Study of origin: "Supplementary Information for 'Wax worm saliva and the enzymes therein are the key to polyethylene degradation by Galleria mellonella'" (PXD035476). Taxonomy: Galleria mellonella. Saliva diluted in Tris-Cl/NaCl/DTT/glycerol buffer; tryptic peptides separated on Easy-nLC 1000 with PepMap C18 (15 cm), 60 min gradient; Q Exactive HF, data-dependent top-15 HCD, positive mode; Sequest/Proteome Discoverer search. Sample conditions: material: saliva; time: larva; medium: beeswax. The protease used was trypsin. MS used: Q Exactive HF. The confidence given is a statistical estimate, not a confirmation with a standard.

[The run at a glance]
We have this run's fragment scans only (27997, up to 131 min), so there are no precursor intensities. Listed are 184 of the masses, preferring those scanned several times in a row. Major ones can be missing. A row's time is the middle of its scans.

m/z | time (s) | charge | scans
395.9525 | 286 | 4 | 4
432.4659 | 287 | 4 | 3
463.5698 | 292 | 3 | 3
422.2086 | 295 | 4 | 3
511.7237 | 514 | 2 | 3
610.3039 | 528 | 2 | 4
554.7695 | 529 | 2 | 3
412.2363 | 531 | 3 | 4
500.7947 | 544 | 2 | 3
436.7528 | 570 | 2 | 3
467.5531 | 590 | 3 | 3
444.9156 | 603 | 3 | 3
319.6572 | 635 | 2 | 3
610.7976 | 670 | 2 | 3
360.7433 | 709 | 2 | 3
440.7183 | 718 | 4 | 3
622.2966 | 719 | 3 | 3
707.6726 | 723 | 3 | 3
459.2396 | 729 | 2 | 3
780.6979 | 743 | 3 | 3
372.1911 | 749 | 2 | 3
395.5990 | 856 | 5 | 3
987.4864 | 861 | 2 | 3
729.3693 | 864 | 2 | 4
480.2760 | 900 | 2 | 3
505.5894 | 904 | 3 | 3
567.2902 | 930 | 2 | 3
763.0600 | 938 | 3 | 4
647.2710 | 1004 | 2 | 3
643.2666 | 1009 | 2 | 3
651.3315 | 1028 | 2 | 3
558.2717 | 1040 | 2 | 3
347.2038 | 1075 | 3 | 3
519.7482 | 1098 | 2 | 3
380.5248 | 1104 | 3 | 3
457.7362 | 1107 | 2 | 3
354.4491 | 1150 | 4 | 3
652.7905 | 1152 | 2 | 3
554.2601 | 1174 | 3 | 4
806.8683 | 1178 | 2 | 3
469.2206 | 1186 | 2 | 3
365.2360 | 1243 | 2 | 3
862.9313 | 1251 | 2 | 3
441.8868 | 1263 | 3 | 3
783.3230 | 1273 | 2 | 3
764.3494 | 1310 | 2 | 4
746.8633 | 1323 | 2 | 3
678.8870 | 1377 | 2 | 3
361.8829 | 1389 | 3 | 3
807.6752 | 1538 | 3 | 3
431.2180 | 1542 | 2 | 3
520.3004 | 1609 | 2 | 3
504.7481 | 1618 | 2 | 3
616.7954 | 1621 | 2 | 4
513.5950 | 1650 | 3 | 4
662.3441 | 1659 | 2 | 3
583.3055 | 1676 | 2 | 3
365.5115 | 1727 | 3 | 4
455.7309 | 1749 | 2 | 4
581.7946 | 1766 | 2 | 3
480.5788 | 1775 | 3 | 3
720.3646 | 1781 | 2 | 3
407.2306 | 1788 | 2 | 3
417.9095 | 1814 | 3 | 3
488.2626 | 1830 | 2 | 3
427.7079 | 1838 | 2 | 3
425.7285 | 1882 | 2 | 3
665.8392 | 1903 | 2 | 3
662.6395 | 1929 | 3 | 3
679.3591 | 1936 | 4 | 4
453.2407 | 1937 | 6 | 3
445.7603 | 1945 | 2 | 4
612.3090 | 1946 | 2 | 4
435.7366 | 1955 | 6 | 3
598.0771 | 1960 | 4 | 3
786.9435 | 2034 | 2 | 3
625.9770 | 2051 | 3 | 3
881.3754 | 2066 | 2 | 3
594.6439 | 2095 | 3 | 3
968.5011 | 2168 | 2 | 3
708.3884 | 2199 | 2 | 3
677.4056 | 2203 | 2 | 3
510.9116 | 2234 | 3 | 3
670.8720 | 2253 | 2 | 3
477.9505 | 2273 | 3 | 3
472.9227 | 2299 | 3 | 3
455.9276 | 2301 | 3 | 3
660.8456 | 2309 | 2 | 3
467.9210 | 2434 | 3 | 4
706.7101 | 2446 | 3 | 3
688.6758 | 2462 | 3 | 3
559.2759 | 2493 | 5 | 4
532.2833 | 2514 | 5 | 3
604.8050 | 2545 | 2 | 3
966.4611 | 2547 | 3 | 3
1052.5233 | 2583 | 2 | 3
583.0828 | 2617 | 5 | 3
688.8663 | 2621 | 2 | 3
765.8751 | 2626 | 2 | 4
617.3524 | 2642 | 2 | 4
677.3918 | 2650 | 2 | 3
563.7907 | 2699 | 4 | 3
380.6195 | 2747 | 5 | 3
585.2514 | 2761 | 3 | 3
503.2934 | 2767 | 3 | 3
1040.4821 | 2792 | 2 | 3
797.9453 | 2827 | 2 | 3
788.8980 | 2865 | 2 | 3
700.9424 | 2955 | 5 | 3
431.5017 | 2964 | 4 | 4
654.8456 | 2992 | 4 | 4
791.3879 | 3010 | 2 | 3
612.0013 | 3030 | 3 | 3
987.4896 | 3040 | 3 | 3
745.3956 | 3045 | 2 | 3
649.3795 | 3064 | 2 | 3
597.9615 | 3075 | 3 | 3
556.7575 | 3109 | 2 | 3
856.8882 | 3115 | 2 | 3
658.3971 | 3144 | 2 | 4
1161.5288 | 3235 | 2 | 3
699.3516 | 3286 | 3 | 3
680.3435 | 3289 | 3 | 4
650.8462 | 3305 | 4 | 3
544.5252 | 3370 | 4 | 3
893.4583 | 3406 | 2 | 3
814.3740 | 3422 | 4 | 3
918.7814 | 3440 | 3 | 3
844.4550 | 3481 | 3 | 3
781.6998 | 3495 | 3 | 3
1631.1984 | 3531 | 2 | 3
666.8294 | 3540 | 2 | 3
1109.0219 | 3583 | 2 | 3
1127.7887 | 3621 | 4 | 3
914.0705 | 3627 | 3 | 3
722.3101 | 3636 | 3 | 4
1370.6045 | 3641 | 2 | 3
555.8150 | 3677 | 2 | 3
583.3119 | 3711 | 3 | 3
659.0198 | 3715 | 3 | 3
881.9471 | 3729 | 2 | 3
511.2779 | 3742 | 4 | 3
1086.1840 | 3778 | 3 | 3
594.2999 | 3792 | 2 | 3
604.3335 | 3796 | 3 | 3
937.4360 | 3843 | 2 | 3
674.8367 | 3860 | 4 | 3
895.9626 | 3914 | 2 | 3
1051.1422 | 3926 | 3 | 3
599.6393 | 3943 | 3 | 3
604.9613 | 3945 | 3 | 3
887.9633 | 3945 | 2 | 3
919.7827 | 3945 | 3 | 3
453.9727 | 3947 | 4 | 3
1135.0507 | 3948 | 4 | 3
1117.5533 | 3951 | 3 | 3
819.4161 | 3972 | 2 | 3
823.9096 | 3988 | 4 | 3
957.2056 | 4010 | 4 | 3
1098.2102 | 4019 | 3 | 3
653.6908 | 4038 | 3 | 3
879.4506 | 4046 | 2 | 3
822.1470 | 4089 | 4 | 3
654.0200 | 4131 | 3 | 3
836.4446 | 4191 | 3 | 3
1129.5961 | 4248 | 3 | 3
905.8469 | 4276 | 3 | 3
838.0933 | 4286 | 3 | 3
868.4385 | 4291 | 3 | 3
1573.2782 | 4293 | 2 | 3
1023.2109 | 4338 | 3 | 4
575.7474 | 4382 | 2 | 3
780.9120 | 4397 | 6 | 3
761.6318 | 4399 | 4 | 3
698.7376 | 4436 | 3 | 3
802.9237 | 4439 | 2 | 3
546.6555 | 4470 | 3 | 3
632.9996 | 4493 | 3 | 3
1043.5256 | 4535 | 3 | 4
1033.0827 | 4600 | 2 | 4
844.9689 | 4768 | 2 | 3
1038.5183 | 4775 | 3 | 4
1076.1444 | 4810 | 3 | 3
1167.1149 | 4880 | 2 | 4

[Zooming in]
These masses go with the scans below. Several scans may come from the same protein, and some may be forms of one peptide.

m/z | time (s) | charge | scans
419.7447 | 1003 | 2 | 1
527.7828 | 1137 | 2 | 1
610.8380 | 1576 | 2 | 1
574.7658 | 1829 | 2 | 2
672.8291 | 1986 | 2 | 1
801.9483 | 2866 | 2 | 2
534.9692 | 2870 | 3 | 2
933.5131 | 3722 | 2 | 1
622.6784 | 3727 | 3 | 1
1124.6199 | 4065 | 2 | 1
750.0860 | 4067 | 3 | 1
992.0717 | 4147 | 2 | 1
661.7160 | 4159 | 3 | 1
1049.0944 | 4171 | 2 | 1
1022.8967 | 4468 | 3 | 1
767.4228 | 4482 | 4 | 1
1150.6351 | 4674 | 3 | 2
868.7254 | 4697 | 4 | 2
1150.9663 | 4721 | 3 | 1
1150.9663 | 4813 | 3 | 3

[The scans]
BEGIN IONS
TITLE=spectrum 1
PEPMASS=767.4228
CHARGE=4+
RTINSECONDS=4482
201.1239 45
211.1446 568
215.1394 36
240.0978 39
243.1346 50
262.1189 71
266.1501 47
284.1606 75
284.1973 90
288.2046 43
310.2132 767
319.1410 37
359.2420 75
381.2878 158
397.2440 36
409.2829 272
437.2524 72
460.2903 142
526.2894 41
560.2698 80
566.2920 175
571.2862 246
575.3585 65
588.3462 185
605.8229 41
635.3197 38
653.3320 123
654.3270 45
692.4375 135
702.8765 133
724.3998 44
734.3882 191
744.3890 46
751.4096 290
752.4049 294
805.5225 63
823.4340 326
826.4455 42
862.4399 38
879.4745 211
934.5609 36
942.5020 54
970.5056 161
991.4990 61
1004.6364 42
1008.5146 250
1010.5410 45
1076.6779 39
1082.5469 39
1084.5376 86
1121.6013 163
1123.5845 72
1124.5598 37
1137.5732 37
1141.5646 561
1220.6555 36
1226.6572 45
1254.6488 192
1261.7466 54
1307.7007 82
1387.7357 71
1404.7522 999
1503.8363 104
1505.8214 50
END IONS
Hits: {"SLVHESVAFNGIPLVVPSVLEQYQTALR": "very high, 99%"}
Assignments: {"201.1239": "b2", "211.1446": "IP internal", "215.1394": "LE-CO internal", "243.1346": "LE internal", "262.1189": "FN internal", "266.1501": "VPS-H2O internal", "284.1606": "VPS internal", "288.2046": "y2", "310.2132": "PLV internal", "319.1410": "FNG internal", "359.2420": "y3", "397.2440": "PSVL internal", "409.2829": "PLVV internal", "437.2524": "b4", "460.2903": "y4", "526.2894": "PSVLE internal", "566.2920": "b5", "571.2862": "b11^2", "588.3462": "y5", "635.3197": "b6-H2O", "653.3320": "b6", "702.8765": "y12^2", "724.3998": "a7", "734.3882": "b7-H2O", "751.4096": "y6", "752.4049": "b7", "823.4340": "b8", "862.4399": "y7-NH3", "879.4745": "y7", "942.5020": "a9", "970.5056": "b9", "991.4990": "y8-NH3", "1008.5146": "y8", "1084.5376": "b10", "1121.6013": "y9", "1141.5646": "b11", "1220.6555": "y10", "1226.6572": "a12", "1254.6488": "b12", "1307.7007": "y11", "1387.7357": "y12-NH3", "1404.7522": "y12", "1503.8363": "y13"}

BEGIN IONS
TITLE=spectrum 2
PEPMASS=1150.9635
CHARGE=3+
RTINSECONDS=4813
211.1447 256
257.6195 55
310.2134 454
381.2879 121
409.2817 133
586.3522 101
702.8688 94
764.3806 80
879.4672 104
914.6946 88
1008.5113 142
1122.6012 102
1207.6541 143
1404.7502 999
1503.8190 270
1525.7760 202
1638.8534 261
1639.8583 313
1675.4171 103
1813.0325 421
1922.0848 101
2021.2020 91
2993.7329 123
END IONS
Hits: {"VLGN(+0.98)SLVHESVAFNGIPLVVPSVLEQYQTALR": "very low, 30%", "VLGNSLVHESVAFN(+0.98)GIPLVVPSVLEQYQTALR": "very low, 20%"}
Assignments (top candidate): {"211.1447": "IP internal", "310.2134": "PLV internal", "409.2817": "PLVV internal", "702.8688": "y12^2", "879.4672": "y7", "1008.5113": "y8", "1122.6012": "y20^2", "1207.6541": "b12", "1404.7502": "y12", "1503.8190": "y13", "1525.7760": "b15", "1638.8534": "b16", "1639.8583": "b16 iso1", "1813.0325": "y16"}

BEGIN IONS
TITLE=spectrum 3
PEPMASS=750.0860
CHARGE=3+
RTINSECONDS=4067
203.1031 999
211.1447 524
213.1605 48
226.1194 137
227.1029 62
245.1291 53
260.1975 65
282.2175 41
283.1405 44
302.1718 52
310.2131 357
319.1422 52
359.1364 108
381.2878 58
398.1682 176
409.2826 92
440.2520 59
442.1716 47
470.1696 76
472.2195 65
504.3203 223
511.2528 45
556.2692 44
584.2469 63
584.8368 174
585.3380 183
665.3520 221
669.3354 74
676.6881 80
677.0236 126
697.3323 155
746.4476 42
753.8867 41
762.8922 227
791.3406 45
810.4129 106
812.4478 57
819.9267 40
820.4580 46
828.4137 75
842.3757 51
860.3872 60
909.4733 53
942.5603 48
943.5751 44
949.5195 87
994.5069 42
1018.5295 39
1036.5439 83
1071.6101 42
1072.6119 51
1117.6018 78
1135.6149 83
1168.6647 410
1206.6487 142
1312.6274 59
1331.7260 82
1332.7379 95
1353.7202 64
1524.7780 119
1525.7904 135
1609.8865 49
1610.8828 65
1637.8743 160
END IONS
Hits: {"VLGNSLVHESVAFNGIPLVVPS": "very high, 99%"}
Assignments: {"203.1031": "y2", "213.1605": "b2", "302.1718": "y3", "310.2131": "PLV internal", "319.1422": "FNG internal", "409.2826": "PLVV internal", "753.8867": "b15-H2O^2", "762.8922": "b15^2", "949.5195": "b9", "1036.5439": "b10", "1117.6018": "b11-H2O", "1135.6149": "b11", "1206.6487": "b12", "1353.7202": "b13", "1524.7780": "b15", "1525.7904": "b15 iso1", "1637.8743": "b16"}

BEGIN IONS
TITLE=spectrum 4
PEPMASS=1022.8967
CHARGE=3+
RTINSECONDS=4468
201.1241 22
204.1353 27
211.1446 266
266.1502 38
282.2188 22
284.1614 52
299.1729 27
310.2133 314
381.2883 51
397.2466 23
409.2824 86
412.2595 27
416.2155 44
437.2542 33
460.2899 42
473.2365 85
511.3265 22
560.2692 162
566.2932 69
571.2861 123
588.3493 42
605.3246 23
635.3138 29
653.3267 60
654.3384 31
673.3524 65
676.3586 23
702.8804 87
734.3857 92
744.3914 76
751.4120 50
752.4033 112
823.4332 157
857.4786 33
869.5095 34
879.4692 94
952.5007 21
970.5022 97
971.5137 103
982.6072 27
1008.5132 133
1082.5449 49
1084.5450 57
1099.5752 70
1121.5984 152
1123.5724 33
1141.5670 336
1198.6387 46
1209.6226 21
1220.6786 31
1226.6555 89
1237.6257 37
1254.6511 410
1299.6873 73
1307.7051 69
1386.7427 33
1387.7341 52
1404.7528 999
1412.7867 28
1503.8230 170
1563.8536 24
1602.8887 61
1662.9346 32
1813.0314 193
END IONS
Same neutral mass as scan 1, in a different charge state and at about the same time. The peaks in common include scan 1's y6, y7, y8, y9, y11, y12, y12^2 and y13.
Hits: {"SLVHESVAFNGIPLVVPSVLEQYQTALR": "very high, 99%"}
Assignments: {"201.1241": "b2", "211.1446": "IP internal", "266.1502": "VPS-H2O internal", "284.1614": "VPS internal", "310.2133": "PLV internal", "397.2466": "PSVL internal", "409.2824": "PLVV internal", "437.2542": "b4", "460.2899": "y4", "566.2932": "b5", "571.2861": "b11^2", "588.3493": "y5", "635.3138": "b6-H2O", "653.3267": "b6", "676.3586": "b13^2", "702.8804": "y12^2", "734.3857": "b7-H2O", "751.4120": "y6", "752.4033": "b7", "823.4332": "b8", "879.4692": "y7", "952.5007": "b9-H2O", "970.5022": "b9", "971.5137": "b9 iso1", "1008.5132": "y8", "1084.5450": "b10", "1121.5984": "y9", "1141.5670": "b11", "1226.6555": "a12", "1237.6257": "b12-NH3", "1254.6511": "b12", "1307.7051": "y11", "1386.7427": "y12-H2O", "1387.7341": "y12-NH3", "1404.7528": "y12", "1503.8230": "y13", "1563.8536": "b15", "1602.8887": "y14", "1662.9346": "b16", "1813.0314": "y16"}

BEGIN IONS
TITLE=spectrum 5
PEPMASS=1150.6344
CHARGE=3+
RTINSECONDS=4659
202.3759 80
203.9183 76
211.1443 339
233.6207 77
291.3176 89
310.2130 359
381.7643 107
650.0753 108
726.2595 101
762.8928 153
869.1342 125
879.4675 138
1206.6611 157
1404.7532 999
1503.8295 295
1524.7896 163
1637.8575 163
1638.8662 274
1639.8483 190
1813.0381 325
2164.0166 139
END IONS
Relative to scan 4, this peptide measures about 383.21 Da heavier. Shared peaks include scan 4's y7, y12, y13 and y16. Shifted by that mass, divided by the ion's charge: scan 4's b8 to 1206.6611 (b12 here), b11 to 1524.7896 (b15 here), b11^2 to 762.8928 (b15^2 here), b12 to 1637.8575 (b16 here).
Hits: {"VLGNSLVHESVAFNGIPLVVPSVLEQYQTALR": "low, 60%"}
Assignments: {"211.1443": "IP internal", "310.2130": "PLV internal", "762.8928": "b15^2", "879.4675": "y7", "1206.6611": "b12", "1404.7532": "y12", "1503.8295": "y13", "1524.7896": "b15", "1637.8575": "b16", "1638.8662": "b16 iso1", "1813.0381": "y16"}

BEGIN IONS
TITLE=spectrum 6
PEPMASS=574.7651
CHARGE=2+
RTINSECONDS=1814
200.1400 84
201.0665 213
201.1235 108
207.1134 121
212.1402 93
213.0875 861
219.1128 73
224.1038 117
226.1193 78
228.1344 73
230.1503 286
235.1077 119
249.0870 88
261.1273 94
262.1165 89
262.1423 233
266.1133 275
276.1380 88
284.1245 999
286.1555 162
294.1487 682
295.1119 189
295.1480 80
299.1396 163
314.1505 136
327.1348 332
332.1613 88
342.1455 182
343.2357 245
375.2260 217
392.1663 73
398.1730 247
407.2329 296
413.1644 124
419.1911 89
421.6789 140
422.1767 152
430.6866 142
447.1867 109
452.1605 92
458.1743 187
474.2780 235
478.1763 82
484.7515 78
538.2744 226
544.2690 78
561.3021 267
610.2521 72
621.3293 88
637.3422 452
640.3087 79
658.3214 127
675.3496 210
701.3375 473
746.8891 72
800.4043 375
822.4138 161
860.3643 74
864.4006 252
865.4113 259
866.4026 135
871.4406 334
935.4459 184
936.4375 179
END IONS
Hits: {"DPAYYMIM(+15.99)K at M+1": "very high, 99%"}
Assignments: {"213.0875": "b2", "230.1503": "y2-CH4SO", "261.1273": "y4-NH3^2", "266.1133": "b3-H2O", "276.1380": "y2-H2O", "284.1245": "b3", "294.1487": "y2", "332.1613": "PAY internal", "343.2357": "y3-CH4SO", "392.1663": "MIM(+15.99) internal", "398.1730": "AYY internal", "407.2329": "y3", "419.1911": "a4", "447.1867": "b4", "458.1743": "YYM internal", "474.2780": "y4-CH4SO", "538.2744": "y4", "610.2521": "b5", "637.3422": "y5-CH4SO", "701.3375": "y5", "800.4043": "y6-CH4SO", "864.4006": "y6", "865.4113": "y6 iso1", "871.4406": "y7-CH4SO", "935.4459": "y7"}

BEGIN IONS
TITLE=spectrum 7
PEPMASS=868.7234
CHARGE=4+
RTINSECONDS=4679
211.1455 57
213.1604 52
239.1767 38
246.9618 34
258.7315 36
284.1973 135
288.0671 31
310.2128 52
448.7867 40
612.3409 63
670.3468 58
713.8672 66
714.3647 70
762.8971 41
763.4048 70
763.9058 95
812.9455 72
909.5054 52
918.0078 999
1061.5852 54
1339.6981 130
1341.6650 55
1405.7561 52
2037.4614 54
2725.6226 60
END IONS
Hits: {"VLGNSLVHESVAFNGIPLVVPSVLEQYQTALR + a sodium ion in place of a proton (+21.982 Da) (site open)": "low, 40%"}
Assignments: {"211.1455": "IP internal", "213.1604": "b2", "310.2128": "PLV internal", "713.8672": "y12^2", "714.3647": "y12^2 iso1", "762.8971": "b15^2", "763.4048": "y13^2", "763.9058": "y13^2 iso1", "812.9455": "y14^2", "918.0078": "y16^2"}

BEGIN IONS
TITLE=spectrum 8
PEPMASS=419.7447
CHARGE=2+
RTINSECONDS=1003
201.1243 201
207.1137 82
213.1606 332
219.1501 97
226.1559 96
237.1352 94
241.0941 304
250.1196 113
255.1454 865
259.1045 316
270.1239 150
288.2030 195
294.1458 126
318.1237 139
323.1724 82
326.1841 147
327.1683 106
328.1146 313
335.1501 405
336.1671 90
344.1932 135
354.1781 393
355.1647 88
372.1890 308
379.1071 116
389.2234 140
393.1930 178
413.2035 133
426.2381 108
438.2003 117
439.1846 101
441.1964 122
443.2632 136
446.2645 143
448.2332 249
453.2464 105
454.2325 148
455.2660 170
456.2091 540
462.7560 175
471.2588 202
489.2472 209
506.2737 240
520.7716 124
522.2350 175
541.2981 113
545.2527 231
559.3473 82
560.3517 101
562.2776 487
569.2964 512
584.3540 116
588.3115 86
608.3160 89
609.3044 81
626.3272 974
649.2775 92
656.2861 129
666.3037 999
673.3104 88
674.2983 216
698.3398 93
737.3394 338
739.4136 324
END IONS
Hits: {"VLGNSLVH": "very high, 99%"}
Assignments: {"213.1606": "b2", "237.1352": "y2-H2O", "241.0941": "GNS-H2O internal", "255.1454": "y2", "259.1045": "GNS internal", "372.1890": "LGNS internal", "443.2632": "a5", "453.2464": "b5-H2O", "454.2325": "b5-NH3", "455.2660": "y4", "471.2588": "b5", "608.3160": "y6-H2O", "609.3044": "y6-NH3", "626.3272": "y6", "739.4136": "y7"}

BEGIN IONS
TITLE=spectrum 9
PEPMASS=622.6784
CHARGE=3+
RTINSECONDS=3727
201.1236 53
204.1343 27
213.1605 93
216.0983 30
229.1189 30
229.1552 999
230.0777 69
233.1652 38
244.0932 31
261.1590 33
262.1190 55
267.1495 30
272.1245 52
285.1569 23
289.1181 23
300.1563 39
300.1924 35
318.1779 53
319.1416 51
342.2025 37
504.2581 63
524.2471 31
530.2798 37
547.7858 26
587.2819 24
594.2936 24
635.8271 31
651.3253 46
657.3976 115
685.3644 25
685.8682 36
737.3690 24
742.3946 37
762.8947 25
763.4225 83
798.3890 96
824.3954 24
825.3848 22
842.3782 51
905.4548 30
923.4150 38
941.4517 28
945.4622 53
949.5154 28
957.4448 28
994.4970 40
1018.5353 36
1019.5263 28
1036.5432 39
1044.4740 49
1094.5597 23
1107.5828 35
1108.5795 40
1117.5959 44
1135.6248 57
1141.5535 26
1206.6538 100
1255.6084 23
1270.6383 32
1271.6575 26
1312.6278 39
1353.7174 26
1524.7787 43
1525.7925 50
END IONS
Relative to scan 3, the neutral mass is about 382.22 Da lighter. Shared peaks include that scan's b2, b9, b10, b11, b12, b13, b15 and b15^2.
Hits: {"VLGNSLVHESVAFNGIPL": "high, 90%"}
Assignments: {"201.1236": "SL internal", "213.1605": "b2", "229.1552": "y2", "262.1190": "FN internal", "285.1569": "LGN internal", "300.1924": "SLV internal", "319.1416": "FNG internal", "762.8947": "b15^2", "949.5154": "b9", "1018.5353": "b10-H2O", "1019.5263": "b10-NH3", "1036.5432": "b10", "1117.5959": "b11-H2O", "1135.6248": "b11", "1206.6538": "b12", "1353.7174": "b13", "1524.7787": "b15", "1525.7925": "b15 iso1"}

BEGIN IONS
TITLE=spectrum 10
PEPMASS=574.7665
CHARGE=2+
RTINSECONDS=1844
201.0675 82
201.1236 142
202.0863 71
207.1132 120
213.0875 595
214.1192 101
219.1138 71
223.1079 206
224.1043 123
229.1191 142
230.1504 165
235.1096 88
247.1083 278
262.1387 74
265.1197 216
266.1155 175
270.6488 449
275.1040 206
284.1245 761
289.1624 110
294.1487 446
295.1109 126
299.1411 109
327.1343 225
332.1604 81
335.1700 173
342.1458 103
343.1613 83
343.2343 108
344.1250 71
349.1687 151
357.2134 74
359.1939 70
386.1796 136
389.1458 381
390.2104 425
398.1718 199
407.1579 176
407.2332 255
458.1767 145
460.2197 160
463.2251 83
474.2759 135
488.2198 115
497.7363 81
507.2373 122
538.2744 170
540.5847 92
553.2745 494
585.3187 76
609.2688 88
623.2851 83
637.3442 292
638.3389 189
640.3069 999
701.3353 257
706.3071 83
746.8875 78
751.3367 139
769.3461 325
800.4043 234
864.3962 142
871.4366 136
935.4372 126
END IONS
Hits: {"DPAYYMIM(+15.99)K at M+1": "very high, 99%"}
Assignments: {"213.0875": "b2", "230.1504": "y2-CH4SO", "266.1155": "b3-H2O", "284.1245": "b3", "294.1487": "y2", "332.1604": "PAY internal", "343.2343": "y3-CH4SO", "390.2104": "y3-NH3", "398.1718": "AYY internal", "407.2332": "y3", "458.1767": "YYM internal", "474.2759": "y4-CH4SO", "538.2744": "y4", "701.3353": "y5", "800.4043": "y6-CH4SO", "864.3962": "y6", "871.4366": "y7-CH4SO", "935.4372": "y7"}

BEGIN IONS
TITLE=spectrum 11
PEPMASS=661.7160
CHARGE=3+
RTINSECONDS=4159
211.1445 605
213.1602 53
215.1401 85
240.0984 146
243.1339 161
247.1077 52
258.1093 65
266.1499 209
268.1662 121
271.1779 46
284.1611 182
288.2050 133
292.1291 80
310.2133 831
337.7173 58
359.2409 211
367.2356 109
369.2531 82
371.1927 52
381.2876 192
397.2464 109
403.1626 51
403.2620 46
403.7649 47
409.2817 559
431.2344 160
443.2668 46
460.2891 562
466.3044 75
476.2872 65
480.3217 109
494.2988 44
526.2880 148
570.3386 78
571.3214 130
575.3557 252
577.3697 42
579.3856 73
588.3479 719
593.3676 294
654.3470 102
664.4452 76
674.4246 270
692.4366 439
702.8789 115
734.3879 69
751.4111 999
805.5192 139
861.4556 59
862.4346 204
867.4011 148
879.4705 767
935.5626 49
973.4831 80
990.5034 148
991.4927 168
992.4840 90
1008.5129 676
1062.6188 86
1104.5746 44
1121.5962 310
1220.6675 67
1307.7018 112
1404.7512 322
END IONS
Relative to scan 1, the neutral mass is about 1083.54 Da lighter. Shared peaks include scan 1's y6, y7, y8, y9, y10, y11, y12 and y12^2.
Hits: {"GIPLVVPSVLEQYQTALR": "very high, 99%"}
Assignments: {"211.1445": "IP internal", "213.1602": "LV internal", "215.1401": "LE-CO internal", "240.0984": "EQ-H2O internal", "243.1339": "LE internal", "258.1093": "EQ internal", "266.1499": "VPS-H2O internal", "268.1662": "b3", "271.1779": "y2-NH3", "284.1611": "VPS internal", "288.2050": "y2", "292.1291": "QY internal", "310.2133": "PLV internal", "359.2409": "y3", "371.1927": "LEQ internal", "397.2464": "PSVL internal", "409.2817": "PLVV internal", "431.2344": "y7-H2O^2", "443.2668": "y4-NH3", "460.2891": "y4", "480.3217": "b5", "526.2880": "PSVLE internal", "570.3386": "y5-H2O", "571.3214": "y5-NH3", "579.3856": "b6", "588.3479": "y5", "593.3676": "PLVVPS internal", "654.3470": "y11^2", "702.8789": "y12^2", "734.3879": "y6-NH3", "751.4111": "y6", "861.4556": "y7-H2O", "879.4705": "y7", "990.5034": "y8-H2O", "991.4927": "y8-NH3", "1008.5129": "y8", "1104.5746": "y9-NH3", "1121.5962": "y9", "1220.6675": "y10", "1307.7018": "y11", "1404.7512": "y12"}

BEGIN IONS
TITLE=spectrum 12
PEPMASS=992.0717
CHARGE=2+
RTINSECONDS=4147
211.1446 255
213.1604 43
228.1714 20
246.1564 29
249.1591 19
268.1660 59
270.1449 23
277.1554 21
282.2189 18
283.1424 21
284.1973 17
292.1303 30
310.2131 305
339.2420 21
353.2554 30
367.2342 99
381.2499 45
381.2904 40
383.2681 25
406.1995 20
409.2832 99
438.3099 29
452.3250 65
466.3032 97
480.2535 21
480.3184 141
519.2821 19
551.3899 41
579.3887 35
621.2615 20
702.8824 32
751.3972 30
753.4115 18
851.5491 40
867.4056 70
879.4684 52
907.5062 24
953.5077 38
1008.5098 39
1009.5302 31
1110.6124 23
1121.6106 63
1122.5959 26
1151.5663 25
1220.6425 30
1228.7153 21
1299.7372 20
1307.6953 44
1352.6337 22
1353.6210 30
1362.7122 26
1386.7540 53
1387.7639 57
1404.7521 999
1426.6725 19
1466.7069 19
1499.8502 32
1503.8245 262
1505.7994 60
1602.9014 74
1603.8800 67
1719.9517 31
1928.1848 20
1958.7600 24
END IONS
Same neutral mass as scan 11, in a different charge state and at about the same time. Shared peaks include that scan's b5, b6, y7, y8, y9, y11, y12 and y12^2.
Hits: {"GIPLVVPSVLEQYQTALR": "very high, 99%"}
Assignments: {"211.1446": "IP internal", "213.1604": "LV internal", "268.1660": "b3", "292.1303": "QY internal", "310.2131": "PLV internal", "353.2554": "a4", "381.2499": "b4", "409.2832": "PLVV internal", "452.3250": "a5", "480.3184": "b5", "551.3899": "a6", "579.3887": "b6", "702.8824": "y12^2", "879.4684": "y7", "1008.5098": "y8", "1121.6106": "y9", "1307.6953": "y11", "1386.7540": "y12-H2O", "1387.7639": "y12-H2O iso1", "1404.7521": "y12", "1503.8245": "y13", "1602.9014": "y14"}

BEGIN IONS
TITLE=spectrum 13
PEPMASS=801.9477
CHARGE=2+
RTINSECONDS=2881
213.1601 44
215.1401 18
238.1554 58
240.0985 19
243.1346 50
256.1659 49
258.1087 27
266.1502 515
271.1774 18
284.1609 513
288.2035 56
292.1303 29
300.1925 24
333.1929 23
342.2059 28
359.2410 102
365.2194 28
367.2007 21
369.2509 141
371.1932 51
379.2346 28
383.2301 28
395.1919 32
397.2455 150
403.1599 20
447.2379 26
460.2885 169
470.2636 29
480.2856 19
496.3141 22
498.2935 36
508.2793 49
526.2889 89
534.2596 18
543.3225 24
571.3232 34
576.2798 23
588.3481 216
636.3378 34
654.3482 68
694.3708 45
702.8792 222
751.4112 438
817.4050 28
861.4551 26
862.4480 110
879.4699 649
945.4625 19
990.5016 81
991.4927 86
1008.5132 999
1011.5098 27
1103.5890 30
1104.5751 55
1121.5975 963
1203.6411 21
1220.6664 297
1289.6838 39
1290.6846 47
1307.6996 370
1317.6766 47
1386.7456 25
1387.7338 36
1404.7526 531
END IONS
Against scan 11, this peptide measures about 380.25 Da lighter. The peaks in common include that scan's y7, y8, y9, y10, y11, y11^2, y12 and y12^2.
Hits: {"VVPSVLEQYQTALR": "very high, 99%"}
Assignments: {"213.1601": "VL internal", "215.1401": "LE-CO internal", "240.0985": "EQ-H2O internal", "243.1346": "LE internal", "258.1087": "EQ internal", "266.1502": "VPS-H2O internal", "271.1774": "y2-NH3", "284.1609": "VPS internal", "288.2035": "y2", "292.1303": "QY internal", "300.1925": "SVL internal", "342.2059": "VLE internal", "359.2410": "y3", "365.2194": "b4-H2O", "371.1932": "LEQ internal", "383.2301": "b4", "397.2455": "PSVL internal", "460.2885": "y4", "470.2636": "VLEQ internal", "526.2889": "PSVLE internal", "534.2596": "LEQY internal", "571.3232": "y5-NH3", "588.3481": "y5", "654.3482": "y11^2", "694.3708": "y12-NH3^2", "702.8792": "y12^2", "751.4112": "y6", "861.4551": "y7-H2O", "862.4480": "y7-NH3", "879.4699": "y7", "990.5016": "y8-H2O", "991.4927": "y8-NH3", "1008.5132": "y8", "1103.5890": "y9-H2O", "1104.5751": "y9-NH3", "1121.5975": "y9", "1203.6411": "y10-NH3", "1220.6664": "y10", "1289.6838": "y11-H2O", "1290.6846": "y11-H2O iso1", "1307.6996": "y11", "1386.7456": "y12-H2O", "1387.7338": "y12-NH3", "1404.7526": "y12"}

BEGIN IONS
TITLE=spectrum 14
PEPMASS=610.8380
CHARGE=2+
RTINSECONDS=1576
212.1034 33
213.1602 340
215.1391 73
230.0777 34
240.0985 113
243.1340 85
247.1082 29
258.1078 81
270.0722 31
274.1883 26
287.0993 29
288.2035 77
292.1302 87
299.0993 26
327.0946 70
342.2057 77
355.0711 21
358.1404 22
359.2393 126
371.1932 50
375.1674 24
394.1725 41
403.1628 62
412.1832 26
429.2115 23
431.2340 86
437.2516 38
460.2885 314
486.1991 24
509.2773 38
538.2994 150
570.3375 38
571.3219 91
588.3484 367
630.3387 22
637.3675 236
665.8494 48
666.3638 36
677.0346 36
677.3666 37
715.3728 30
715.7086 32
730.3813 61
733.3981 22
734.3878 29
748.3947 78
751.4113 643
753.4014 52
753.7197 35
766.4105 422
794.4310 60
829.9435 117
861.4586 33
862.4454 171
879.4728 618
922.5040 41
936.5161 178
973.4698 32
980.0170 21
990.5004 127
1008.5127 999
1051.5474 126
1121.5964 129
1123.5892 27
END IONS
Against scan 13, the neutral mass is about 382.22 Da lighter. The peaks in common include that scan's y2, y3, y4, y5, y6, y7, y8 and y9.
Hits: {"VLEQYQTALR": "very high, 99%"}
Assignments: {"213.1602": "b2", "215.1391": "LE-CO internal", "240.0985": "EQ-H2O internal", "243.1340": "LE internal", "258.1078": "EQ internal", "288.2035": "y2", "292.1302": "QY internal", "342.2057": "b3", "359.2393": "y3", "371.1932": "LEQ internal", "431.2340": "y7-H2O^2", "460.2885": "y4", "570.3375": "y5-H2O", "571.3219": "y5-NH3", "588.3484": "y5", "733.3981": "y6-H2O", "734.3878": "y6-NH3", "751.4113": "y6", "861.4586": "y7-H2O", "879.4728": "y7", "990.5004": "y8-H2O", "1008.5127": "y8", "1121.5964": "y9"}

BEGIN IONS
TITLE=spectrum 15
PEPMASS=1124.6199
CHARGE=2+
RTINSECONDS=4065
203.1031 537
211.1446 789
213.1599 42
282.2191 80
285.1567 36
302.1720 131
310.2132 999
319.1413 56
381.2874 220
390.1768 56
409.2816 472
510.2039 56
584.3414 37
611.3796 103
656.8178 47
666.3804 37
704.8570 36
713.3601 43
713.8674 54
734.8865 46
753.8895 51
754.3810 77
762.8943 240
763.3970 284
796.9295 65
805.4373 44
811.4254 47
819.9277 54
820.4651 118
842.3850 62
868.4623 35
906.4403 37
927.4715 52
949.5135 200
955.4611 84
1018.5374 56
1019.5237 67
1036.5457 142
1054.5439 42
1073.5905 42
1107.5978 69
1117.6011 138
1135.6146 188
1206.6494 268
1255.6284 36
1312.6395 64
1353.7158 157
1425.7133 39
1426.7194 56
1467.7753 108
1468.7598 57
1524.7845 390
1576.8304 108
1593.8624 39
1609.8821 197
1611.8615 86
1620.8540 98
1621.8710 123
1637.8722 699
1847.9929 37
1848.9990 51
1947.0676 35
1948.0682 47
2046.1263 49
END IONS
Same neutral mass as scan 3, at another charge and at about the same time. Shared peaks include scan 3's b11, b12, b13, b15, b15^2, b16, y2 and y3.
Hits: {"VLGNSLVHESVAFNGIPLVVPS": "very high, 99%"}
Assignments: {"203.1031": "y2", "211.1446": "IP internal", "213.1599": "b2", "285.1567": "LGN internal", "302.1720": "y3", "310.2132": "PLV internal", "319.1413": "FNG internal", "390.1768": "AFNG internal", "409.2816": "PLVV internal", "584.3414": "b6", "611.3796": "y6", "666.3804": "b7-NH3", "753.8895": "b15-H2O^2", "754.3810": "b15-NH3^2", "762.8943": "b15^2", "763.3970": "b15^2 iso1", "820.4651": "b8", "949.5135": "b9", "1018.5374": "y20^2", "1019.5237": "b10-NH3", "1036.5457": "b10", "1117.6011": "b11-H2O", "1135.6146": "b11", "1206.6494": "b12", "1353.7158": "b13", "1467.7753": "b14", "1524.7845": "b15", "1609.8821": "a16", "1620.8540": "b16-NH3", "1621.8710": "b16-NH3 iso1", "1637.8722": "b16", "1847.9929": "b18", "1848.9990": "b18 iso1", "1947.0676": "b19", "1948.0682": "b19 iso1", "2046.1263": "b20"}

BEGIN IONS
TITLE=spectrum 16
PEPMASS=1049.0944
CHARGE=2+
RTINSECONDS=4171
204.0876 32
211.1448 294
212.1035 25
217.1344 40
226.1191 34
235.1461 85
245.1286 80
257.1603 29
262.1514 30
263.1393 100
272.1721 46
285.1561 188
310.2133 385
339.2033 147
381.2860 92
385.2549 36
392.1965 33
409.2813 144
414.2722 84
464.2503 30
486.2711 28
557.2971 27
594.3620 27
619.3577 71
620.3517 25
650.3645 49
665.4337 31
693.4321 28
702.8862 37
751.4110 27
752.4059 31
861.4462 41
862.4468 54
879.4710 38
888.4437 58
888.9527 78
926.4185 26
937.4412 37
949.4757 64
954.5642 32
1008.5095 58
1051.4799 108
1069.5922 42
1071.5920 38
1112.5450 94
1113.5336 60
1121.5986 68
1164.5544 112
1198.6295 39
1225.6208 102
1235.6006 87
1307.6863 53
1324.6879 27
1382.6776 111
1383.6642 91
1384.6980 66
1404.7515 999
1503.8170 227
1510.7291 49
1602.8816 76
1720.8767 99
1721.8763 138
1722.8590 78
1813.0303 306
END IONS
Against scan 12, this peptide measures about 114.05 Da heavier. Recurring here: that scan's y7, y8, y9, y11, y12, y12^2, y13 and y14. Moved by the same mass: scan 12's b5 to 594.3620 (b6 here), b6 to 693.4321 (b7 here).
Hits: {"NGIPLVVPSVLEQYQTALR": "very high, 99%"}
Assignments: {"257.1603": "a3", "285.1561": "b3", "310.2133": "PLV internal", "409.2813": "PLVV internal", "594.3620": "b6", "665.4337": "a7", "693.4321": "b7", "702.8862": "y12^2", "751.4110": "y6", "752.4059": "y13^2", "862.4468": "y7-NH3", "879.4710": "y7", "954.5642": "y17-H2O^2", "1008.5095": "y8", "1121.5986": "y9", "1307.6863": "y11", "1404.7515": "y12", "1503.8170": "y13", "1602.8816": "y14", "1813.0303": "y16"}

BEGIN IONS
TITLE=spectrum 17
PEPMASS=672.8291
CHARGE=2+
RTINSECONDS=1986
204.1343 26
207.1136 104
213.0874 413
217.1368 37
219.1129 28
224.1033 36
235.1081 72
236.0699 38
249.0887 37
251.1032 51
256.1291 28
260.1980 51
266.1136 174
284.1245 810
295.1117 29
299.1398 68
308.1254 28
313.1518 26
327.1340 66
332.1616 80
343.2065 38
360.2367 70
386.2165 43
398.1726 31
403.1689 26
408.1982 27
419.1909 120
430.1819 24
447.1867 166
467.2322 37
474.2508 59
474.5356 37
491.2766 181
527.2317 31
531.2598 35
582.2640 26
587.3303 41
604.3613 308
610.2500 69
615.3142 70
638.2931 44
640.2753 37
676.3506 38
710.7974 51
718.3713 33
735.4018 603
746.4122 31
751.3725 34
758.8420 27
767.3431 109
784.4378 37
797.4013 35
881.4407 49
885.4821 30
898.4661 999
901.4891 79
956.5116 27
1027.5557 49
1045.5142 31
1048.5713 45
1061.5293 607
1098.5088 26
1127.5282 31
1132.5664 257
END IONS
Hits: {"DPAYYMIMK(+57.02)R": "moderate, 75%"}
Assignments: {"207.1136": "AY-CO internal", "213.0874": "b2", "235.1081": "AY internal", "256.1291": "a3", "266.1136": "b3-H2O", "284.1245": "b3", "295.1117": "YM internal", "299.1398": "YY-CO internal", "327.1340": "YY internal", "332.1616": "PAY internal", "343.2065": "y2-NH3", "360.2367": "y2", "398.1726": "AYY internal", "408.1982": "YMI internal", "419.1909": "a4", "447.1867": "b4", "474.2508": "y3-NH3", "491.2766": "y3", "587.3303": "y4-NH3", "604.3613": "y4", "610.2500": "b5", "615.3142": "y9^2", "718.3713": "y5-NH3", "735.4018": "y5", "881.4407": "y6-NH3", "898.4661": "y6", "1061.5293": "y7", "1132.5664": "y8"}

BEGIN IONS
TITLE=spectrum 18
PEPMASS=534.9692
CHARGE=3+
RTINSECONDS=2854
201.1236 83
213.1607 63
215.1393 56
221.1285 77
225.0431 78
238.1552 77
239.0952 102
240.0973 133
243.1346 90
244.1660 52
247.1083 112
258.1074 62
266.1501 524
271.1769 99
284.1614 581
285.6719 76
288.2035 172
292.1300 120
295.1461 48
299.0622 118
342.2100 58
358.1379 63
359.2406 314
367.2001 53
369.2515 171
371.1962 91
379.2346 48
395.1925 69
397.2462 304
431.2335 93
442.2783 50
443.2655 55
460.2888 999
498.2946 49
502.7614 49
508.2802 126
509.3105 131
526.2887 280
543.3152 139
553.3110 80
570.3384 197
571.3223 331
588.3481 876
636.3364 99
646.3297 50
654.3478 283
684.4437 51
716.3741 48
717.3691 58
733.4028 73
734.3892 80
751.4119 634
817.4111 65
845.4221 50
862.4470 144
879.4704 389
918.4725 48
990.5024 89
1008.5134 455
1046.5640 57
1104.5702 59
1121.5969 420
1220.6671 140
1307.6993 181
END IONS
The same neutral mass as scan 13, in a different charge state and at about the same time. Recurring here: that scan's y5, y6, y7, y8, y9, y10, y11 and y11^2.
Hits: {"VVPSVLEQYQTALR": "very high, 99%"}
Assignments: {"213.1607": "VL internal", "215.1393": "LE-CO internal", "240.0973": "EQ-H2O internal", "243.1346": "LE internal", "258.1074": "EQ internal", "266.1501": "VPS-H2O internal", "271.1769": "y2-NH3", "284.1614": "VPS internal", "285.6719": "y5-H2O^2", "288.2035": "y2", "292.1300": "QY internal", "359.2406": "y3", "367.2001": "y6-H2O^2", "371.1962": "LEQ internal", "397.2462": "PSVL internal", "431.2335": "y7-H2O^2", "442.2783": "y4-H2O", "443.2655": "y4-NH3", "460.2888": "y4", "526.2887": "PSVLE internal", "570.3384": "y5-H2O", "571.3223": "y5-NH3", "588.3481": "y5", "654.3478": "y11^2", "733.4028": "y6-H2O", "734.3892": "y6-NH3", "751.4119": "y6", "862.4470": "y7-NH3", "879.4704": "y7", "990.5024": "y8-H2O", "1008.5134": "y8", "1104.5702": "y9-NH3", "1121.5969": "y9", "1220.6671": "y10", "1307.6993": "y11"}

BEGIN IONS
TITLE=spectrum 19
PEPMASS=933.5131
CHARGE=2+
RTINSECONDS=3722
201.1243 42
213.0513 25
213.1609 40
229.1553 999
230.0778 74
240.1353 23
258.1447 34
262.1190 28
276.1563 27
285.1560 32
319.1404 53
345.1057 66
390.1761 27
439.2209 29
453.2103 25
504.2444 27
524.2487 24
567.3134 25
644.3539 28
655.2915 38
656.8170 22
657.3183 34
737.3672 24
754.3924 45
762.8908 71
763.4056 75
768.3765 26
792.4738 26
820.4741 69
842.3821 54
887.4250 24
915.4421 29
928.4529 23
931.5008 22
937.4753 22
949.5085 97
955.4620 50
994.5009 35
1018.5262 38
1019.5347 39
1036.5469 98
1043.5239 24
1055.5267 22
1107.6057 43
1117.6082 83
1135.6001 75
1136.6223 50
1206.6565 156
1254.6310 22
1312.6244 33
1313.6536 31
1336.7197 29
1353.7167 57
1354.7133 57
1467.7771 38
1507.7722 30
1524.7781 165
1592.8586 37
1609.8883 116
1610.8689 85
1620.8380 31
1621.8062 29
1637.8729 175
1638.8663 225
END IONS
Same neutral mass as scan 9, in a different charge state and at about the same time. Shared peaks include scan 9's b9, b10, b11, b12, b13, b15, b15^2 and y2.
Hits: {"VLGNSLVHESVAFNGIPL": "very high, 99%"}
Assignments: {"201.1243": "SL internal", "213.1609": "b2", "229.1553": "y2", "240.1353": "SVA-H2O internal", "258.1447": "SVA internal", "262.1190": "FN internal", "285.1560": "LGN internal", "319.1404": "FNG internal", "390.1761": "AFNG internal", "453.2103": "VHES internal", "567.3134": "b6-NH3", "754.3924": "b15-NH3^2", "762.8908": "b15^2", "792.4738": "a8", "820.4741": "b8", "931.5008": "b9-H2O", "949.5085": "b9", "1018.5262": "b10-H2O", "1019.5347": "b10-NH3", "1036.5469": "b10", "1117.6082": "b11-H2O", "1135.6001": "b11", "1206.6565": "b12", "1353.7167": "b13", "1354.7133": "b13 iso1", "1467.7771": "b14", "1507.7722": "b15-NH3", "1524.7781": "b15", "1620.8380": "b16-NH3", "1637.8729": "b16", "1638.8663": "b16 iso1"}

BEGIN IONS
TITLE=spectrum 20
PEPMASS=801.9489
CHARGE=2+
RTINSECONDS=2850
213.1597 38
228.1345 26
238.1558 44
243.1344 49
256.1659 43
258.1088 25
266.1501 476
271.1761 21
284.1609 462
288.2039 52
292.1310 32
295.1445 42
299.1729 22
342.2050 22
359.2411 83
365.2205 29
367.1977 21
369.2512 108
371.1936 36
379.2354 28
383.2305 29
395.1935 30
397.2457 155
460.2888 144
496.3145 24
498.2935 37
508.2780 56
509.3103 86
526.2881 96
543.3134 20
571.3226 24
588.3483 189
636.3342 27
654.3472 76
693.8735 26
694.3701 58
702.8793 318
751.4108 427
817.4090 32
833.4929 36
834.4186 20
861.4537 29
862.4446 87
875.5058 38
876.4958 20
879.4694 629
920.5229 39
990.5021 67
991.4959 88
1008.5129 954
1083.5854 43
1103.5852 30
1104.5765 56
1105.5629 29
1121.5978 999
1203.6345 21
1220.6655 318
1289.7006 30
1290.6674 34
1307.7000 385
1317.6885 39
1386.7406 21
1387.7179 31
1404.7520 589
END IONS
The same precursor as scan 13. Shared peaks include that scan's y7, y8, y9, y10, y11, y11^2, y12 and y12^2.
Hits: {"VVPSVLEQYQTALR": "very high, 99%"}
Assignments: {"213.1597": "VL internal", "243.1344": "LE internal", "258.1088": "EQ internal", "266.1501": "VPS-H2O internal", "271.1761": "y2-NH3", "284.1609": "VPS internal", "288.2039": "y2", "292.1310": "QY internal", "342.2050": "VLE internal", "359.2411": "y3", "365.2205": "b4-H2O", "371.1936": "LEQ internal", "383.2305": "b4", "397.2457": "PSVL internal", "460.2888": "y4", "526.2881": "PSVLE internal", "571.3226": "y5-NH3", "588.3483": "y5", "654.3472": "y11^2", "693.8735": "y12-H2O^2", "694.3701": "y12-NH3^2", "702.8793": "y12^2", "751.4108": "y6", "861.4537": "y7-H2O", "862.4446": "y7-NH3", "879.4694": "y7", "990.5021": "y8-H2O", "991.4959": "y8-NH3", "1008.5129": "y8", "1103.5852": "y9-H2O", "1104.5765": "y9-NH3", "1121.5978": "y9", "1203.6345": "y10-NH3", "1220.6655": "y10", "1290.6674": "y11-NH3", "1307.7000": "y11", "1386.7406": "y12-H2O", "1387.7179": "y12-NH3", "1404.7520": "y12"}

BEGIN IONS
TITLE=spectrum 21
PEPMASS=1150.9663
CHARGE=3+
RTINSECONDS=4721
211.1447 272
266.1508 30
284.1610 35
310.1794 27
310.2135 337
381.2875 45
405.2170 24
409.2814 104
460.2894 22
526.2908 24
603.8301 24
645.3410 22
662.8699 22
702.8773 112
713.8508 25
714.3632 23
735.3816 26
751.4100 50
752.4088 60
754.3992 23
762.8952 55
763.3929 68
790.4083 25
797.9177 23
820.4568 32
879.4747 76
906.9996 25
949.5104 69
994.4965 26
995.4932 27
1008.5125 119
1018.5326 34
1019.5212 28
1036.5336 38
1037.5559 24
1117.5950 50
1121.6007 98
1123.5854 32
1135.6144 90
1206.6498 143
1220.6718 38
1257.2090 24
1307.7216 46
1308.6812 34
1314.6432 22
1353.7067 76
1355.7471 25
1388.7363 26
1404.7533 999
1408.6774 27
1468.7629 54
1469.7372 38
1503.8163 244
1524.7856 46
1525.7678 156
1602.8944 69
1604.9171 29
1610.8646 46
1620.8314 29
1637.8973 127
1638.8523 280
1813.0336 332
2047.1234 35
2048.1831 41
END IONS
Compared with scan 4, the neutral mass is about 384.21 Da heavier. Shared peaks include that scan's y7, y8, y9, y12, y12^2, y13, y14 and y16. Moved by the same mass, divided by the ion's charge: that scan's b10 to 1468.7629 (b14 here), b11 to 1525.7678 (b15 here), b11^2 to 763.3929 (b15^2 here), b12 to 1638.8523 (b16 here), b16 to 2047.1234 (b20 here).
Hits: {"VLGNSLVHESVAFN(+0.98)GIPLVVPSVLEQYQTALR": "high, 95%"}
Assignments: {"211.1447": "IP internal", "266.1508": "VPS-H2O internal", "284.1610": "VPS internal", "310.2135": "PLV internal", "405.2170": "SVAF internal", "409.2814": "PLVV internal", "460.2894": "y4", "526.2908": "PSVLE internal", "603.8301": "b12^2", "645.3410": "y11-H2O^2", "702.8773": "y12^2", "751.4100": "y6", "752.4088": "y13^2", "763.3929": "b15^2", "820.4568": "b8", "879.4747": "y7", "949.5104": "b9", "1008.5125": "y8", "1018.5326": "b10-H2O", "1019.5212": "b10-NH3", "1036.5336": "b10", "1117.5950": "b11-H2O", "1121.6007": "y9", "1135.6144": "b11", "1206.6498": "b12", "1220.6718": "y10", "1353.7067": "b13", "1404.7533": "y12", "1468.7629": "b14", "1503.8163": "y13", "1525.7678": "b15", "1602.8944": "y14", "1610.8646": "y30-H2O^2", "1620.8314": "b16-H2O", "1638.8523": "b16", "1813.0336": "y16", "2047.1234": "b20"}

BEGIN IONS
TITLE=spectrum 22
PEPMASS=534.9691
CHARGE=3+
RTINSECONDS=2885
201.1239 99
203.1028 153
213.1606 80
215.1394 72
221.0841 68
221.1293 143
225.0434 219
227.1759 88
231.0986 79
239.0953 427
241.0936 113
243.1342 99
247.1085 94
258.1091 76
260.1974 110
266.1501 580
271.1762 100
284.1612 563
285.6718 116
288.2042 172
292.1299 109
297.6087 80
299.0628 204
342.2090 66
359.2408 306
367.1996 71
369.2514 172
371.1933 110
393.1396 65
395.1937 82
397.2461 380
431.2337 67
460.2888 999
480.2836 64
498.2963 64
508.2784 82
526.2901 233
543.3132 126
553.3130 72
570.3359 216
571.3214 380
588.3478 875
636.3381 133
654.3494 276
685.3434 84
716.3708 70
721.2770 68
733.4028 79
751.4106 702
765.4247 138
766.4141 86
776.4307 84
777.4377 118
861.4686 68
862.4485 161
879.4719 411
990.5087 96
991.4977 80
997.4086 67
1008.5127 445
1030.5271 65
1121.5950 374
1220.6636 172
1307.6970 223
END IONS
Same precursor as scan 18. The peaks in common include that scan's y5, y6, y7, y8, y9, y10, y11 and y11^2.
Hits: {"VVPSVLEQYQTALR": "very high, 99%"}
Assignments: {"213.1606": "VL internal", "215.1394": "LE-CO internal", "243.1342": "LE internal", "258.1091": "EQ internal", "266.1501": "VPS-H2O internal", "271.1762": "y2-NH3", "284.1612": "VPS internal", "285.6718": "y5-H2O^2", "288.2042": "y2", "292.1299": "QY internal", "359.2408": "y3", "367.1996": "y6-H2O^2", "371.1933": "LEQ internal", "397.2461": "PSVL internal", "431.2337": "y7-H2O^2", "460.2888": "y4", "526.2901": "PSVLE internal", "570.3359": "y5-H2O", "571.3214": "y5-NH3", "588.3478": "y5", "654.3494": "y11^2", "733.4028": "y6-H2O", "751.4106": "y6", "862.4485": "y7-NH3", "879.4719": "y7", "990.5087": "y8-H2O", "1008.5127": "y8", "1121.5950": "y9", "1220.6636": "y10", "1307.6970": "y11"}

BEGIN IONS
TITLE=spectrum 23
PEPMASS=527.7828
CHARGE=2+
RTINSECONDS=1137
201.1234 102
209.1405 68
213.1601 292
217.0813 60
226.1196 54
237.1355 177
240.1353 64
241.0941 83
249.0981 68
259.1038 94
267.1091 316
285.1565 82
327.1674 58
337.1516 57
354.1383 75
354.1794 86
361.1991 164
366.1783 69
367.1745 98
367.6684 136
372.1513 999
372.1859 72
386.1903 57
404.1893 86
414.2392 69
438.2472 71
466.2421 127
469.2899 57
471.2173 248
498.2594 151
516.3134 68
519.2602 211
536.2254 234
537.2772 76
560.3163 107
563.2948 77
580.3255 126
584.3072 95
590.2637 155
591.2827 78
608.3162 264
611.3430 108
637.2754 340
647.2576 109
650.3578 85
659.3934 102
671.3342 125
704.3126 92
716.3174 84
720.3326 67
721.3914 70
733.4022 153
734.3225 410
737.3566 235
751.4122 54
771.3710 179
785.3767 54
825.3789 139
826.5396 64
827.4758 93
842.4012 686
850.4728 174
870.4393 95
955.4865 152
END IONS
Relative to scan 8, the neutral mass is about 216.08 Da heavier. Recurring here: that scan's b2. Moved by the same mass: that scan's y2 to 471.2173 (y4 here), y4 to 671.3342 (y6 here), y6 to 842.4012 (y8 here), y7 to 955.4865 (y9 here).
Hits: {"VLGNSLVHES": "very high, 99%"}
Assignments: {"213.1601": "b2", "217.0813": "y2-H2O", "241.0941": "GNS-H2O internal", "259.1038": "GNS internal", "285.1565": "LGN internal", "327.1674": "y6-H2O^2", "354.1383": "y3-H2O", "366.1783": "VHE internal", "372.1513": "y3", "372.1859": "LGNS internal", "471.2173": "y4", "519.2602": "prec-NH3^2", "584.3072": "y5", "671.3342": "y6", "785.3767": "y7", "825.3789": "y8-NH3", "842.4012": "y8", "955.4865": "y9"}

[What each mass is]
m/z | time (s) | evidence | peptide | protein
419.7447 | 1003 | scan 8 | VLGNSLVH | Acidic juvenile hormone-suppressible protein 1 (A0ABM3N002)
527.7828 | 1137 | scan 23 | VLGNSLVHES | Acidic juvenile hormone-suppressible protein 1 (A0ABM3N002)
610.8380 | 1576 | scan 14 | VLEQYQTALR | Acidic juvenile hormone-suppressible protein 1 (A0ABM3N002)
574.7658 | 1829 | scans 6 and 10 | DPAYYMIM(+15.99)K at M+1 | Acidic juvenile hormone-suppressible protein 1 (A0ABM3N002)
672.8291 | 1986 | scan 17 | DPAYYMIMK(+57.02)R (uncertain) | Acidic juvenile hormone-suppressible protein 1 (A0ABM3N002), if the peptide is right
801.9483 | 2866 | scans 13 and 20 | VVPSVLEQYQTALR | Acidic juvenile hormone-suppressible protein 1 (A0ABM3N002)
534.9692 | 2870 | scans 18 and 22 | VVPSVLEQYQTALR | Acidic juvenile hormone-suppressible protein 1 (A0ABM3N002)
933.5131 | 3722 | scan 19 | VLGNSLVHESVAFNGIPL | Acidic juvenile hormone-suppressible protein 1 (A0ABM3N002)
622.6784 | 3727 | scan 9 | VLGNSLVHESVAFNGIPL | Acidic juvenile hormone-suppressible protein 1 (A0ABM3N002)
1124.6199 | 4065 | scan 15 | VLGNSLVHESVAFNGIPLVVPS | Acidic juvenile hormone-suppressible protein 1 (A0ABM3N002)
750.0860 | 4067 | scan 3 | VLGNSLVHESVAFNGIPLVVPS | Acidic juvenile hormone-suppressible protein 1 (A0ABM3N002)
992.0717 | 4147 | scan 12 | GIPLVVPSVLEQYQTALR | Acidic juvenile hormone-suppressible protein 1 (A0ABM3N002)
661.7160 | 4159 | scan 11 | GIPLVVPSVLEQYQTALR | Acidic juvenile hormone-suppressible protein 1 (A0ABM3N002)
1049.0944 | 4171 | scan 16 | NGIPLVVPSVLEQYQTALR | Acidic juvenile hormone-suppressible protein 1 (A0ABM3N002)
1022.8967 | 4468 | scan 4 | SLVHESVAFNGIPLVVPSVLEQYQTALR | Acidic juvenile hormone-suppressible protein 1 (A0ABM3N002)
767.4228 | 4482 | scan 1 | SLVHESVAFNGIPLVVPSVLEQYQTALR | Acidic juvenile hormone-suppressible protein 1 (A0ABM3N002)
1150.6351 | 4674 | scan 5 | VLGNSLVHESVAFNGIPLVVPSVLEQYQTALR (uncertain) | Acidic juvenile hormone-suppressible protein 1 (A0ABM3N002), if the peptide is right
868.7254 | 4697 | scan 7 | VLGNSLVHESVAFNGIPLVVPSVLEQYQTALR, carrying a sodium ion in place of a proton (+21.982 Da) at an undetermined site (only a guess) | Acidic juvenile hormone-suppressible protein 1 (A0ABM3N002), if the peptide is right
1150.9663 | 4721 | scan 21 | VLGNSLVHESVAFN(+0.98)GIPLVVPSVLEQYQTALR | Acidic juvenile hormone-suppressible protein 1 (A0ABM3N002)
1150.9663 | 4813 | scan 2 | VLGN(+0.98)SLVHESVAFNGIPLVVPSVLEQYQTALR (only a guess) | Acidic juvenile hormone-suppressible protein 1 (A0ABM3N002), if the peptide is right

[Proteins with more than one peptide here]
- Scans 1, 3, 4, 6, 8, 9, 10, 11, 12, 13, 14, 15, 16, 18, 19, 20, 21, 22 and 23: 11 peptides of Acidic juvenile hormone-suppressible protein 1 (LOC113516266, A0ABM3N002). These scans cover residues 391-431 of its 706 residues. Scans 2, 5, 7 and 17 may belong here too.